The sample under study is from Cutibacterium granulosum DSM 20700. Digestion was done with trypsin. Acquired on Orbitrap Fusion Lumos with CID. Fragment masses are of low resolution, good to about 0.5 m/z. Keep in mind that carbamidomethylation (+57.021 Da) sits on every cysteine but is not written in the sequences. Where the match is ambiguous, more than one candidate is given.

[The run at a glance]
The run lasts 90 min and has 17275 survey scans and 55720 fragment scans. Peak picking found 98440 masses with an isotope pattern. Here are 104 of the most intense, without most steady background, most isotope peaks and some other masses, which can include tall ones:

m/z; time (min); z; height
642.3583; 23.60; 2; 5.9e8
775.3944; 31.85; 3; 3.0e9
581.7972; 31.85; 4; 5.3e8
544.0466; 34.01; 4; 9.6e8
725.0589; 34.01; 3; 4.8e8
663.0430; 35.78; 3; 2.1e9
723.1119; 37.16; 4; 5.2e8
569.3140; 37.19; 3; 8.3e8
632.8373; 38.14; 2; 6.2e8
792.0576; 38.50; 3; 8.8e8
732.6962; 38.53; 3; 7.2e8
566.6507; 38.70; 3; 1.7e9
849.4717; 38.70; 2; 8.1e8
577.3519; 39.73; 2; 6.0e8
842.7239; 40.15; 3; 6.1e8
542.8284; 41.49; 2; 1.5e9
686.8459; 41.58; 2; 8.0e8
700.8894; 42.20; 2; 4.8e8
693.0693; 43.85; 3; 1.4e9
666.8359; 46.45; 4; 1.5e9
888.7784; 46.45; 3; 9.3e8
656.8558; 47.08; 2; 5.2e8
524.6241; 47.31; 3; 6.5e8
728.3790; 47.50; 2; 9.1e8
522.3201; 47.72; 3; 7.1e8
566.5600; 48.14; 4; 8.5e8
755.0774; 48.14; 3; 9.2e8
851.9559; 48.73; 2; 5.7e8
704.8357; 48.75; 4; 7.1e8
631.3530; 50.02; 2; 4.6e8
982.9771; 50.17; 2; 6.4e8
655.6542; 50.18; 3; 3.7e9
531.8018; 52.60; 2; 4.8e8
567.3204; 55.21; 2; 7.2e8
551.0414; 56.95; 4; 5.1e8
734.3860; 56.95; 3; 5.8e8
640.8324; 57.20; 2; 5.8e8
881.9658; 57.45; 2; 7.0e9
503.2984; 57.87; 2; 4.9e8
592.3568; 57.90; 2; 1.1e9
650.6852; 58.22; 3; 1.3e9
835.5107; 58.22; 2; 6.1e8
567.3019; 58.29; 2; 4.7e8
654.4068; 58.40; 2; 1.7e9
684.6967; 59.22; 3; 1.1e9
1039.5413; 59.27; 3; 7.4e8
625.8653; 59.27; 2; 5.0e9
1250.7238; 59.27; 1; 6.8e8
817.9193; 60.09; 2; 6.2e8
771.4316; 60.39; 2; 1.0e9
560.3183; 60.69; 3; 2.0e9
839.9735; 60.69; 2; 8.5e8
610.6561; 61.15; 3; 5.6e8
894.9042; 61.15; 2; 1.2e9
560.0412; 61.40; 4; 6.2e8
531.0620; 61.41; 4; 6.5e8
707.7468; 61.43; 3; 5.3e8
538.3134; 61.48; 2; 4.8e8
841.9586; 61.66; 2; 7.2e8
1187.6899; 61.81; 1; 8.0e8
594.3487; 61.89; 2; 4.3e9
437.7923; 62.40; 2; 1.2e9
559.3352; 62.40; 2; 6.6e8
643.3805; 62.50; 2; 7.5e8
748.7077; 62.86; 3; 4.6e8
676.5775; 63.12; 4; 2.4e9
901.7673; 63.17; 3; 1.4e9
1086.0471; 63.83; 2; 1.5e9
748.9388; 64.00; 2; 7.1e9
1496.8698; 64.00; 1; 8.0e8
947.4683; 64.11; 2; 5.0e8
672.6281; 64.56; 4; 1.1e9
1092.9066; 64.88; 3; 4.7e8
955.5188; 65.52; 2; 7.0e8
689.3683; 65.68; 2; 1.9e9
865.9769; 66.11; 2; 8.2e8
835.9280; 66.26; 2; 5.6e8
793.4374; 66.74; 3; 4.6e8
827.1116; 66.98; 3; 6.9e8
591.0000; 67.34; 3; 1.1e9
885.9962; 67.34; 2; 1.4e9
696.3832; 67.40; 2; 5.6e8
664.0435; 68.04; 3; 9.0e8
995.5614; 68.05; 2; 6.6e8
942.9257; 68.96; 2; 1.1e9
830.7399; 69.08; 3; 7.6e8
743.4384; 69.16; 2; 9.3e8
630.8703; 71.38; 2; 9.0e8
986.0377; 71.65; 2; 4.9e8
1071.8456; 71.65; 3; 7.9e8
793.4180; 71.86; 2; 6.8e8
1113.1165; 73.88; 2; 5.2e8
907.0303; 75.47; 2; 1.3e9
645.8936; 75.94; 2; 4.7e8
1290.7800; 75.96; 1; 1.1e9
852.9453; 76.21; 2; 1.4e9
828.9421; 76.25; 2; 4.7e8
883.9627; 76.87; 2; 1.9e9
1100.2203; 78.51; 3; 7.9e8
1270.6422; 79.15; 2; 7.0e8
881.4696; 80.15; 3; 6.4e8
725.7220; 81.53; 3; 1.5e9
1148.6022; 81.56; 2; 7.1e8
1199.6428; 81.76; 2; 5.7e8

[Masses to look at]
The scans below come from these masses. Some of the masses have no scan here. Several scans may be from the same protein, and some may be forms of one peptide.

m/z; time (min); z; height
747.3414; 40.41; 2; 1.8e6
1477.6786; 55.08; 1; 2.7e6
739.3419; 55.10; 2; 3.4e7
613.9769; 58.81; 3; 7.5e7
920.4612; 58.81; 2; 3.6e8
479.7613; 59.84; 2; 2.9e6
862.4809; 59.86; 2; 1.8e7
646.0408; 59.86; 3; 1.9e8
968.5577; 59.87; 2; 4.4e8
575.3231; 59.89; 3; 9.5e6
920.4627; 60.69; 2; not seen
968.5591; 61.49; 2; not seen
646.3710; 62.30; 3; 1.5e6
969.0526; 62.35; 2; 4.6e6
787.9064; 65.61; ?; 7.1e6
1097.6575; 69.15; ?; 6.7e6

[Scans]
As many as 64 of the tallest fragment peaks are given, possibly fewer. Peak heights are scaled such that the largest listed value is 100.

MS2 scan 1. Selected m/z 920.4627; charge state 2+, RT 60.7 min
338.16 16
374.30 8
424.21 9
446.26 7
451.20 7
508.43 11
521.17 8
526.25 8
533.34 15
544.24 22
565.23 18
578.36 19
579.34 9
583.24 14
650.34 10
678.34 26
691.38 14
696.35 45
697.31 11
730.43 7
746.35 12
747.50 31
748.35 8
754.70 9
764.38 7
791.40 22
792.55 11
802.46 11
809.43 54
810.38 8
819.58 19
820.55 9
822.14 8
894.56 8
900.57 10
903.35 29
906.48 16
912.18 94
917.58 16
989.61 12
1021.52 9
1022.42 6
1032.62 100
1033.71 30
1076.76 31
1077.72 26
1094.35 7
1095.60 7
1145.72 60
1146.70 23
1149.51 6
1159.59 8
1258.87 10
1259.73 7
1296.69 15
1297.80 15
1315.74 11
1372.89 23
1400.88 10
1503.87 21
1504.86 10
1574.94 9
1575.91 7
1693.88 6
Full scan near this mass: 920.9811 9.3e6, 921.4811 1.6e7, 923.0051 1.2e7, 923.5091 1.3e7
First choice: TPETDGYSAVQLGFGAVK, high, 99%
From: Large ribosomal subunit protein uL3 (rplC, A0A9X5R3R7)
Assigned peaks:
- y4, 374.30
- b5-18, 526.25
- b5, 544.24
- y6, 578.36
- y6 13C, 579.34
- b6-18, 583.24
- y7, 691.38
- b7-18, 746.35
- b7, 764.38
- y8-17, 802.46
- y8, 819.58
- y8 13C, 820.55
- a9, 894.56
- y9-18, 900.57
- y10, 989.61
- b10, 1021.52
- b10 13C, 1022.42
- y11, 1076.76
- y11 13C, 1077.72
- b11, 1149.51
- y13, 1296.69
- y13 13C, 1297.80
- b17, 1693.88

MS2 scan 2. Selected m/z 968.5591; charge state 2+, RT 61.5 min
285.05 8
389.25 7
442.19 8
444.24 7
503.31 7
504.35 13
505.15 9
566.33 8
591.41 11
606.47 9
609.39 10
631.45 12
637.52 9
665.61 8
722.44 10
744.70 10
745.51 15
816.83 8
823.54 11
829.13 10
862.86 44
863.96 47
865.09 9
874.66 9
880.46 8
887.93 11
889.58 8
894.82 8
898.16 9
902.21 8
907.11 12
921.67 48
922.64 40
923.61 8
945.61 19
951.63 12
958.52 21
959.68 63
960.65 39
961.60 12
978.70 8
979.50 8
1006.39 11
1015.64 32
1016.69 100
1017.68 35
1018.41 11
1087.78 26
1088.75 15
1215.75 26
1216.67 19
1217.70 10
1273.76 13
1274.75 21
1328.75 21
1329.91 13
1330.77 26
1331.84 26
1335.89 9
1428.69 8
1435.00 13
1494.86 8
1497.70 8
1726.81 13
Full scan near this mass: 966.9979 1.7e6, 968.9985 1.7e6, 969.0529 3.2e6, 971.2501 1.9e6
First choice: IVPVTVIQAGPCVVTQVR, fairly high, 90%
From: Large ribosomal subunit protein uL3 (rplC, A0A9X5R3R7)
Assigned peaks:
- y4, 503.31
- b6-18, 591.41
- b6, 609.39
- b7, 722.44
- y16^2, 862.86
- b9, 921.67
- y8, 958.52
- precursor-18^2, 959.68
- b10, 978.70
- y9, 1015.64

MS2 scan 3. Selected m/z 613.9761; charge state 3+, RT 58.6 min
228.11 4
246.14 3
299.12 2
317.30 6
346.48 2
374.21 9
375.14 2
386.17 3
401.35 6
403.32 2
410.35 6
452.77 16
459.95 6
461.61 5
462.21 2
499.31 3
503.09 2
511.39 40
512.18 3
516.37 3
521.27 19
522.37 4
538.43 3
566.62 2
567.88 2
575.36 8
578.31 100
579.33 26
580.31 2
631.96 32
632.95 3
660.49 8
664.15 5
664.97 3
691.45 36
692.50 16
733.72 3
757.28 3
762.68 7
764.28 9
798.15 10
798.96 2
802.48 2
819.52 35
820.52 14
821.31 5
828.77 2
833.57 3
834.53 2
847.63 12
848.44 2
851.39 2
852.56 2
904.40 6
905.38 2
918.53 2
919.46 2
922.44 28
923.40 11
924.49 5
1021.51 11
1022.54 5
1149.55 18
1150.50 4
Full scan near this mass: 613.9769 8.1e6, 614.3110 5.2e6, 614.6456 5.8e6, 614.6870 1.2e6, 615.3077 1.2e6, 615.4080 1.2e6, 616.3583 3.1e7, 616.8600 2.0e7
The same neutral mass as scan 1, in a different charge state, but 2 min earlier. The peaks in common include scan 1's b7, b10, b11, y4, y6, y7 and y8.
First choice: TPETDGYSAVQLGFGAVK, high, 99%
From: Large ribosomal subunit protein uL3 (rplC, A0A9X5R3R7)
Assigned peaks:
- y2, 246.14
- y3, 317.30
- y4, 374.21
- y4 13C, 375.14
- y8^2, 410.35
- b9-18^2, 452.77
- y9^2, 459.95
- b10^2, 511.39
- y5, 521.27
- y5 13C, 522.37
- b11^2, 575.36
- y6, 578.31
- y6 13C, 579.33
- b12^2, 631.96
- b13^2, 660.49
- y7, 691.45
- y7 13C, 692.50
- b7, 764.28
- b16^2, 798.15
- y8-17, 802.48
- y8, 819.52
- y8 13C, 820.52
- b17^2, 847.63
- b8, 851.39
- b9-18, 904.40
- b9-18 13C, 905.38
- y9, 918.53
- b9, 922.44
- b9 13C, 923.40
- b10, 1021.51
- b10 13C, 1022.54
- b11, 1149.55
- b11 13C, 1150.50

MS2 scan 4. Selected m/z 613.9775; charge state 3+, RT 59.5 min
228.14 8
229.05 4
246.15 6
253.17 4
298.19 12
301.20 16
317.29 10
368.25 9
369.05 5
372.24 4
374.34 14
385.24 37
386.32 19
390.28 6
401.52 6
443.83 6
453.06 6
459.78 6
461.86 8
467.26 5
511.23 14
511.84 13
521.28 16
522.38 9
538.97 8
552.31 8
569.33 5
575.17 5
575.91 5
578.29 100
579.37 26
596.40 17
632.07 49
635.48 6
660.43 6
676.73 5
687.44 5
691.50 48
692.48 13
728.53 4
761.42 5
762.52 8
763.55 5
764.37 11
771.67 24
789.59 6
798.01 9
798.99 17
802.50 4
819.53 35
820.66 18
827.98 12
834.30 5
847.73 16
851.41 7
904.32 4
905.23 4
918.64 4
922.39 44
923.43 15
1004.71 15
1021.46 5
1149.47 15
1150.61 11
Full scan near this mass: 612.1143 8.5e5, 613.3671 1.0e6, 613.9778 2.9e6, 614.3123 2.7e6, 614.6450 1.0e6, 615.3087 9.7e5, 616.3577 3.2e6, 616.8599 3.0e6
Same neutral mass as scan 1, in a different charge state. Shared peaks include scan 1's b7, b10, b11, y4, y6, y7 and y8.
First choice: TPETDGYSAVQLGFGAVK, high, 99%
From: Large ribosomal subunit protein uL3 (rplC, A0A9X5R3R7)
Assigned peaks:
- y2-18, 228.14
- y2, 246.15
- y3, 317.29
- y4, 374.34
- y9^2, 459.78
- b9^2, 461.86
- b10^2, 511.23
- y5, 521.28
- y11^2, 538.97
- y6, 578.29
- y6 13C, 579.37
- b12^2, 632.07
- b13^2, 660.43
- y7, 691.50
- y7 13C, 692.48
- b15^2, 762.52
- b7, 764.37
- b16^2, 798.01
- y8-17, 802.50
- y8, 819.53
- y8 13C, 820.66
- b17^2, 847.73
- b8, 851.41
- y9, 918.64
- b9, 922.39
- b9 13C, 923.43
- b10, 1021.46
- b11, 1149.47
- b11 13C, 1150.61

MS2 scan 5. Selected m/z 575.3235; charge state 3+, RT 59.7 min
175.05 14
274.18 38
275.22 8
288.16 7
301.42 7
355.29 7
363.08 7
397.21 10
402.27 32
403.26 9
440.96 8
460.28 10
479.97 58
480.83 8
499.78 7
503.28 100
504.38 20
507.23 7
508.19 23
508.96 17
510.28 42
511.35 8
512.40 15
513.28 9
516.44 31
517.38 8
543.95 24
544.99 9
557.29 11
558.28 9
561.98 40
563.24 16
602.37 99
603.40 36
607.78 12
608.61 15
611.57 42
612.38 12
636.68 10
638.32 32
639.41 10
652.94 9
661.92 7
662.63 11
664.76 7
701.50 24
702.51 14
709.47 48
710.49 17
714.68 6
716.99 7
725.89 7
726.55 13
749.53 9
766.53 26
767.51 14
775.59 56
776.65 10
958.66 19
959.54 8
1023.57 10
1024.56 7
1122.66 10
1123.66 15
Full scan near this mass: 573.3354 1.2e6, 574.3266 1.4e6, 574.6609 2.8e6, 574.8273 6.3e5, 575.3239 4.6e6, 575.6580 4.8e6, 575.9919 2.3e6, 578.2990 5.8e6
Relative to scan 2, this peptide measures about 212.15 Da lighter. Shared peaks include scan 2's y4 and y8. Shifted by that mass: that scan's b6 to 397.21 (b4 here), b7 to 510.28 (b5 here), b9 to 709.47 (b7 here).
First choice: PVTVIQAGPCVVTQVR, high, 99%
From: Large ribosomal subunit protein uL3 (rplC, A0A9X5R3R7)
Assigned peaks:
- y1, 175.05
- y2, 274.18
- b7^2, 355.29
- b4, 397.21
- y3, 402.27
- y3 13C, 403.26
- y8^2, 479.97
- y4, 503.28
- y4 13C, 504.38
- y9^2, 508.19
- b5, 510.28
- b5 13C, 511.35
- b10^2, 512.40
- y10^2, 543.95
- b11^2, 561.98
- y5, 602.37
- y5 13C, 603.40
- y11^2, 607.78
- b12^2, 611.57
- b6, 638.32
- b6 13C, 639.41
- b13-18^2, 652.94
- b13^2, 661.92
- y6, 701.50
- b7, 709.47
- b7 13C, 710.49
- b14-18^2, 716.99
- b14^2, 725.89
- b8 or b15-18^2, 766.53
- b15^2, 775.59
- y8, 958.66
- y8 13C, 959.54
- b10, 1023.57
- b10 13C, 1024.56
- b11, 1122.66

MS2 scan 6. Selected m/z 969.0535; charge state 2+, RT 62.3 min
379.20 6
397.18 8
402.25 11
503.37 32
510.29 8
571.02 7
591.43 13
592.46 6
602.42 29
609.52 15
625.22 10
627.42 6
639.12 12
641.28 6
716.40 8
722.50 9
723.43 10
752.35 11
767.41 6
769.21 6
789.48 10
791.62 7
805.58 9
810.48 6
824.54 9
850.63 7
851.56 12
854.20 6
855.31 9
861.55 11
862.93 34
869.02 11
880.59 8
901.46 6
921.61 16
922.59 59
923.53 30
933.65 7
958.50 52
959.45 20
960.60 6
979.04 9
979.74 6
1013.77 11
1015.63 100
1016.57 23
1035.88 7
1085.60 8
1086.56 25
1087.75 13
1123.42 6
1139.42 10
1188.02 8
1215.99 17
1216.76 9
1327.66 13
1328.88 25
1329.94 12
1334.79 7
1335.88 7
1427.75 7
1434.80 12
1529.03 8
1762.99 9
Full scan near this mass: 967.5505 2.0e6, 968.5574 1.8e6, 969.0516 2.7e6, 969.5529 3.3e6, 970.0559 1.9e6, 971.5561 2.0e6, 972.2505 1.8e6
Against scan 2, the neutral mass is about 0.99 Da heavier. Shared peaks include scan 2's b6, b7, y4, y8, y9 and y16^2.
First choice: IVPVTVIQ[+0.9840]AGPCVVTQVR, high, 98%
From: Large ribosomal subunit protein uL3 (rplC, A0A9X5R3R7)
Assigned peaks:
- y3, 402.25
- y4, 503.37
- b5, 510.29
- b6-18, 591.43
- y5, 602.42
- b6, 609.52
- b7, 722.50
- y15-18^2, 805.58
- b8, 851.56
- y16-18^2, 854.20
- y7, 861.55
- y16^2, 862.93
- b9, 922.59
- b9 13C, 923.53
- y8, 958.50
- y8 13C, 959.45
- b10, 979.74
- y9, 1015.63
- y9 13C, 1016.57
- y10, 1086.56
- y10 13C, 1087.75
- y12, 1328.88
- y12 13C, 1329.94
- b13, 1335.88
- y13, 1427.75
- b14, 1434.80
- y14, 1529.03
- b17, 1762.99

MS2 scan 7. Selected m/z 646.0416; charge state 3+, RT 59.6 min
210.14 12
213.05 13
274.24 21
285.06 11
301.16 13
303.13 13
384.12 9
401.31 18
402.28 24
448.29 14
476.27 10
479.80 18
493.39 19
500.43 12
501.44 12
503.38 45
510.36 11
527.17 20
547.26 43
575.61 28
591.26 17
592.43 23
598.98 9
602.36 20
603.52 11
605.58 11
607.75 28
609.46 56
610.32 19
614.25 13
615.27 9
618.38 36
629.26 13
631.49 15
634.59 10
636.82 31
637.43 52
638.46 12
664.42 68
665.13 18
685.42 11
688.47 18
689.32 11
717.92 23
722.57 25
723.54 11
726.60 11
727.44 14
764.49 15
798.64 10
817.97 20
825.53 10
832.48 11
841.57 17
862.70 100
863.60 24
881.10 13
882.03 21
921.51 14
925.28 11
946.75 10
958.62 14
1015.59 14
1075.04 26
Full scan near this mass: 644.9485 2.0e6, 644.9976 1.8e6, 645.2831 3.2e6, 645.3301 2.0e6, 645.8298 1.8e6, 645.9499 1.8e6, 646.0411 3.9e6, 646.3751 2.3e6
Same neutral mass as scan 2, at another charge, but 2 min earlier. The peaks in common include scan 2's b6, b7, y4, y8, y9 and y16^2.
First choice: IVPVTVIQAGPCVVTQVR, high, 99%
From: Large ribosomal subunit protein uL3 (rplC, A0A9X5R3R7)
Assigned peaks:
- y2, 274.24
- y3, 402.28
- y8^2, 479.80
- y4, 503.38
- b5, 510.36
- y5, 602.36
- b6, 609.46
- b6 13C, 610.32
- b12^2, 618.38
- y12^2, 664.42
- b7, 722.57
- b7 13C, 723.54
- y14^2, 764.49
- y16^2, 862.70
- y8, 958.62
- y9, 1015.59

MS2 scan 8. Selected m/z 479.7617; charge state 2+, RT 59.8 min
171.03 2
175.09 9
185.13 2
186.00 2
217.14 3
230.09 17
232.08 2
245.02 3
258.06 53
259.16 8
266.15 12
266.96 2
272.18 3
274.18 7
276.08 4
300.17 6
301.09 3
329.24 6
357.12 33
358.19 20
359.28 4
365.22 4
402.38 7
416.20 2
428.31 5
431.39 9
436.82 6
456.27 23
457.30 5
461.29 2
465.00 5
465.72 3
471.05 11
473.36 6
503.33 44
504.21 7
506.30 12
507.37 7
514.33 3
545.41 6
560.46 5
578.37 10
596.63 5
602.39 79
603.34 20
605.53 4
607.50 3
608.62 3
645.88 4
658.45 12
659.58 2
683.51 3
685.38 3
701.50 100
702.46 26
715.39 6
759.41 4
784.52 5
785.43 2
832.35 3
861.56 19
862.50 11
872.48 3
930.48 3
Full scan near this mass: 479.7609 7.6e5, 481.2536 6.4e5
Compared with scan 5, this peptide measures about 765.44 Da lighter. The peaks in common include that scan's y1, y2, y3, y4, y5 and y6. Shifted by that mass: that scan's b10 to 258.06 (b2 here), b11 to 357.12 (b3 here).
First choice: PCVVTQVR, high, 99%
From: Large ribosomal subunit protein uL3 (rplC, A0A9X5R3R7)
Assigned peaks:
- y1, 175.09
- a2, 230.09
- b2, 258.06
- y2, 274.18
- a3, 329.24
- b3, 357.12
- y3, 402.38
- y7^2, 431.39
- b4, 456.27
- b4 13C, 457.30
- precursor-18^2, 471.05
- y4, 503.33
- y4 13C, 504.21
- y5, 602.39
- y5 13C, 603.34
- y6-18, 683.51
- b6, 685.38
- y6, 701.50
- y6 13C, 702.46
- b7, 784.52
- b7 13C, 785.43
- y7, 861.56
- y7 13C, 862.50

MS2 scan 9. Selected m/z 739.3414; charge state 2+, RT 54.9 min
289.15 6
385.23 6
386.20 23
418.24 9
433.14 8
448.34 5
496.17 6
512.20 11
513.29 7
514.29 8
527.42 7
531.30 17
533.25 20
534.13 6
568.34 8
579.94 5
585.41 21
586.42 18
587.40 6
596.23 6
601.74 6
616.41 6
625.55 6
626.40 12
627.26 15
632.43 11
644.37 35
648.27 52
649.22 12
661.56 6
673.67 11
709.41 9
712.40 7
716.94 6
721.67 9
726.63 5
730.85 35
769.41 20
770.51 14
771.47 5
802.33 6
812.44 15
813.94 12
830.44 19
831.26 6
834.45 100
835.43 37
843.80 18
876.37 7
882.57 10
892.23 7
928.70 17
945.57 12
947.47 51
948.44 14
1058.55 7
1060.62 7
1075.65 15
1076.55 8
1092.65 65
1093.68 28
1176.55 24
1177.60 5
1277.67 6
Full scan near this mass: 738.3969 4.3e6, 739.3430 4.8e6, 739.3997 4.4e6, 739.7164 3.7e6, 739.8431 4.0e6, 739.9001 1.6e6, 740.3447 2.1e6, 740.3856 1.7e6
First choice: LGMTQLWDDENR, high, 99%
From: Large ribosomal subunit protein uL3 (rplC, A0A9X5R3R7)
Assigned peaks:
- y2, 289.15
- b4-18, 385.23
- b4-17, 386.20
- y3, 418.24
- b5-17, 514.29
- b5, 531.30
- y4, 533.25
- y4 13C, 534.13
- a6, 616.41
- b6-18, 626.40
- b6-17, 627.26
- b6, 644.37
- y5, 648.27
- y5 13C, 649.22
- b7-18, 812.44
- b7, 830.44
- b7 13C, 831.26
- y6, 834.45
- y6 13C, 835.43
- b8, 945.57
- y7, 947.47
- y7 13C, 948.44
- y8-17, 1058.55
- b9, 1060.62
- y8, 1075.65
- y8 13C, 1076.55
- y9, 1176.55
- y9 13C, 1177.60

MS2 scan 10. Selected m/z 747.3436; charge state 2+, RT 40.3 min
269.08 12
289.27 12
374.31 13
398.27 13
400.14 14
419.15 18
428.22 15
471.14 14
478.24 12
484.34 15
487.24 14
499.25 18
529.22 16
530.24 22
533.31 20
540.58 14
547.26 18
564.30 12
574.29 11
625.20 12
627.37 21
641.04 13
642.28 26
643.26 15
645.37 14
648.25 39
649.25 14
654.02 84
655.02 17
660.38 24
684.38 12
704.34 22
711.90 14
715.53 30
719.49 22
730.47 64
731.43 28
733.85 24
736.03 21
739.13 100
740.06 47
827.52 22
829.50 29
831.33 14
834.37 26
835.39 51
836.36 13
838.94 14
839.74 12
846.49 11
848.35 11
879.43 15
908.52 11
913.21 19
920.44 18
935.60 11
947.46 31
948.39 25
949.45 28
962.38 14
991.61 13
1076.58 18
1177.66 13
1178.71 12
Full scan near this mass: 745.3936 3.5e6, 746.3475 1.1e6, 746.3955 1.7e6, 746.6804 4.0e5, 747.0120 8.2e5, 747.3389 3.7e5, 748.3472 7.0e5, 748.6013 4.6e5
Compared with scan 9, this peptide measures about 16.00 Da heavier. Recurring here: that scan's y2, y4, y5, y6 and y7. Shifted by that mass: scan 9's b5 to 547.26, b6 to 660.38, b7 to 846.49, b9 to 1076.58.
First choice: LGM[+15.9949]TQLWDDENR, fairly high, 90%
From: Large ribosomal subunit protein uL3 (rplC, A0A9X5R3R7)
Assigned peaks:
- y2, 289.27
- b4, 419.15
- b5-18 or y8-18^2, 529.22
- b5-17, 530.24
- y4, 533.31
- b5, 547.26
- b6-18, 642.28
- y5, 648.25
- y5 13C, 649.25
- b6, 660.38
- y6, 834.37
- b7, 846.49
- y7, 947.46
- b9, 1076.58

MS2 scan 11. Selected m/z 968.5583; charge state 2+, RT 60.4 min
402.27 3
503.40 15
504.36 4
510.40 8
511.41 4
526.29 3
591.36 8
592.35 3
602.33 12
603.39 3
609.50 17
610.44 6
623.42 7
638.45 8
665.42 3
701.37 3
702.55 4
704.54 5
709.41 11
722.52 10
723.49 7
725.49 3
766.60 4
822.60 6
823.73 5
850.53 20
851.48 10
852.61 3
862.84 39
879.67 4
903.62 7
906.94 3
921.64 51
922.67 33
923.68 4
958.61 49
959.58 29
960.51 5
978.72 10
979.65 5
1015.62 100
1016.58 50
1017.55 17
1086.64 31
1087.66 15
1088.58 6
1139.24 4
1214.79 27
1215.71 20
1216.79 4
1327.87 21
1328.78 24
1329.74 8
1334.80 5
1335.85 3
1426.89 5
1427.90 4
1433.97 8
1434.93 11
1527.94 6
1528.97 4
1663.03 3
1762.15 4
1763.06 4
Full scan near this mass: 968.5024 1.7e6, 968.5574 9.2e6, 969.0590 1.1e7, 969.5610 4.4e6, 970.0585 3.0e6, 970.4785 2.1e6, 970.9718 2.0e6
Same neutral mass as scan 7, at another charge. Shared peaks include scan 7's b6, b7, y3, y4, y5, y8, y9 and y16^2.
First choice: IVPVTVIQAGPCVVTQVR, high, 99%
From: Large ribosomal subunit protein uL3 (rplC, A0A9X5R3R7)
Assigned peaks:
- y3, 402.27
- y4, 503.40
- y4 13C, 504.36
- b5, 510.40
- b6-18, 591.36
- b6-18 13C, 592.35
- y5, 602.33
- y5 13C, 603.39
- b6, 609.50
- b6 13C, 610.44
- b7-18, 704.54
- b7, 722.52
- a8, 822.60
- b8, 850.53
- b8 13C, 851.48
- y16^2, 862.84
- b9-18, 903.62
- b9, 921.64
- b9 13C, 922.67
- y8, 958.61
- b10, 978.72
- b10 13C, 979.65
- y9, 1015.62
- y9 13C, 1016.58
- y10, 1086.64
- y10 13C, 1087.66
- y11, 1214.79
- y11 13C, 1215.71
- y12, 1327.87
- b13, 1334.80
- b13 13C, 1335.85
- y13, 1426.89
- y13 13C, 1427.90
- b14, 1433.97
- y14, 1527.94
- y14 13C, 1528.97
- b16, 1663.03
- b17, 1762.15
- b17 13C, 1763.06

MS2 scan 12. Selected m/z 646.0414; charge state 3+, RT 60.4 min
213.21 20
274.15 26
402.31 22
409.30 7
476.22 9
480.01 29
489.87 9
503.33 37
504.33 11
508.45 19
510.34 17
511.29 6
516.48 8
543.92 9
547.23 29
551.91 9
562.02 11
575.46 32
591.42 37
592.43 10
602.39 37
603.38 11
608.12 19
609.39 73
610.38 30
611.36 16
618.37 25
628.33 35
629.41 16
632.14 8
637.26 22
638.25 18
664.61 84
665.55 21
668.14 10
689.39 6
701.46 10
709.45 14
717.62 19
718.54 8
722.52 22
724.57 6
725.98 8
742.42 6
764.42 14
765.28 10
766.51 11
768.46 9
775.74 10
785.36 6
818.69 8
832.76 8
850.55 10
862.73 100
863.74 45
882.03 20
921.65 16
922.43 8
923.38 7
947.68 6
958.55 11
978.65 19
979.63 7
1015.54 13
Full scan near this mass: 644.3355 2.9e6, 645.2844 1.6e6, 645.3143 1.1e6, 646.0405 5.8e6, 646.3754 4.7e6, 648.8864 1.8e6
Same neutral mass as scan 11, in a different charge state and at about the same time. Recurring here: scan 11's b9, b10, y3, y4, y5, y8, y9 and y16^2.
First choice: IVPVTVIQAGPCVVTQVR, high, 99%
From: Large ribosomal subunit protein uL3 (rplC, A0A9X5R3R7)
Assigned peaks:
- b2, 213.21
- y2, 274.15
- y3, 402.31
- b4, 409.30
- y8^2, 480.01
- b10^2, 489.87
- y4, 503.33
- y4 13C, 504.33
- y9^2, 508.45
- b5, 510.34
- b5 13C, 511.29
- y10^2, 543.92
- b6-18, 591.42
- b6-18 13C, 592.43
- y5, 602.39
- y5 13C, 603.38
- y11^2, 608.12
- b6, 609.39
- b6 13C, 610.38
- b12^2, 618.37
- y12^2, 664.61
- b13^2, 668.14
- y6, 701.46
- b14^2, 717.62
- b7, 722.52
- y14^2, 764.42
- b8, 850.55
- y16^2, 862.73
- b9, 921.65
- y8, 958.55
- b10, 978.65
- b10 13C, 979.63
- y9, 1015.54

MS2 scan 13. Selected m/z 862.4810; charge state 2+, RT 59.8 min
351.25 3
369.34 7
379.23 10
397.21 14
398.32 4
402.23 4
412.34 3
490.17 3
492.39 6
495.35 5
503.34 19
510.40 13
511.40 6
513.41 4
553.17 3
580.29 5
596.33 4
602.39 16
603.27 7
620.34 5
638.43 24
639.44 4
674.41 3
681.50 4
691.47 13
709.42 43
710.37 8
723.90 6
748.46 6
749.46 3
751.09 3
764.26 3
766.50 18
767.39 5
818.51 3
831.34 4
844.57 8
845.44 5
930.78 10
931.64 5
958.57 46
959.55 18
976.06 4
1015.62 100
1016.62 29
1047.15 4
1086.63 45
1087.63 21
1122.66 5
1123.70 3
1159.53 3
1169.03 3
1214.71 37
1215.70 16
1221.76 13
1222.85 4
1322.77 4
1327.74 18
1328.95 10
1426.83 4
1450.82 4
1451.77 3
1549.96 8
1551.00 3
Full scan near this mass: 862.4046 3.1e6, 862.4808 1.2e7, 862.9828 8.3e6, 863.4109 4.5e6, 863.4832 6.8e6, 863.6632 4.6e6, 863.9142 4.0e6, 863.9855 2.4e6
The same neutral mass as scan 5, in a different charge state and at about the same time. Shared peaks include that scan's b5, b6, b7, b11, y3, y4, y5 and y8.
First choice: PVTVIQAGPCVVTQVR, high, 99%
From: Large ribosomal subunit protein uL3 (rplC, A0A9X5R3R7)
Assigned peaks:
- a4, 369.34
- b4-18, 379.23
- b4, 397.21
- b4 13C, 398.32
- y3, 402.23
- b5-18, 492.39
- y4, 503.34
- b5, 510.40
- b5 13C, 511.40
- y5, 602.39
- y5 13C, 603.27
- b6-18, 620.34
- b6, 638.43
- b6 13C, 639.44
- a7, 681.50
- b7-18, 691.47
- b7, 709.42
- b7 13C, 710.37
- b8-18, 748.46
- b8, 766.50
- b8 13C, 767.39
- y7-17, 844.57
- y8, 958.57
- y8 13C, 959.55
- y9, 1015.62
- y9 13C, 1016.62
- y10, 1086.63
- y10 13C, 1087.63
- b11, 1122.66
- b11 13C, 1123.70
- y11, 1214.71
- y11 13C, 1215.70
- b12, 1221.76
- b12 13C, 1222.85
- b13, 1322.77
- y12, 1327.74
- y13, 1426.83
- b14, 1450.82
- b14 13C, 1451.77
- b15, 1549.96
- b15 13C, 1551.00

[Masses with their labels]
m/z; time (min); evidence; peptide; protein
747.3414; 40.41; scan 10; LGM[+15.9949]TQLWDDENR; rplC
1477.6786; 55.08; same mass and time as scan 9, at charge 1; LGMTQLWDDENR; rplC
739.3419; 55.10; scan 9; LGMTQLWDDENR; rplC
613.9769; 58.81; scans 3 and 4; TPETDGYSAVQLGFGAVK; rplC
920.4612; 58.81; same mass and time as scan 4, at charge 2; TPETDGYSAVQLGFGAVK; rplC
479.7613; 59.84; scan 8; PCVVTQVR; rplC
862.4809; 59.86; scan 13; PVTVIQAGPCVVTQVR; rplC
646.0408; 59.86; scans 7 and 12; IVPVTVIQAGPCVVTQVR; rplC
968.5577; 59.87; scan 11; IVPVTVIQAGPCVVTQVR; rplC
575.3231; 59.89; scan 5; PVTVIQAGPCVVTQVR; rplC
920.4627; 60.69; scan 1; TPETDGYSAVQLGFGAVK; rplC
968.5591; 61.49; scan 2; IVPVTVIQAGPCVVTQVR; rplC
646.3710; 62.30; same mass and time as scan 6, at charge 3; IVPVTVIQ[+0.9840]AGPCVVTQVR; rplC
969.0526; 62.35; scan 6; IVPVTVIQ[+0.9840]AGPCVVTQVR; rplC
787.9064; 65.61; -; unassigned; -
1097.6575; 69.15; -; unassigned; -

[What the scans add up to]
- Scans 1, 2, 3, 4, 5, 6, 7, 8, 9, 10, 11, 12 and 13: 5 peptides of Large ribosomal subunit protein uL3 (rplC, A0A9X5R3R7). These scans cover residues 15-62 of its 223 residues.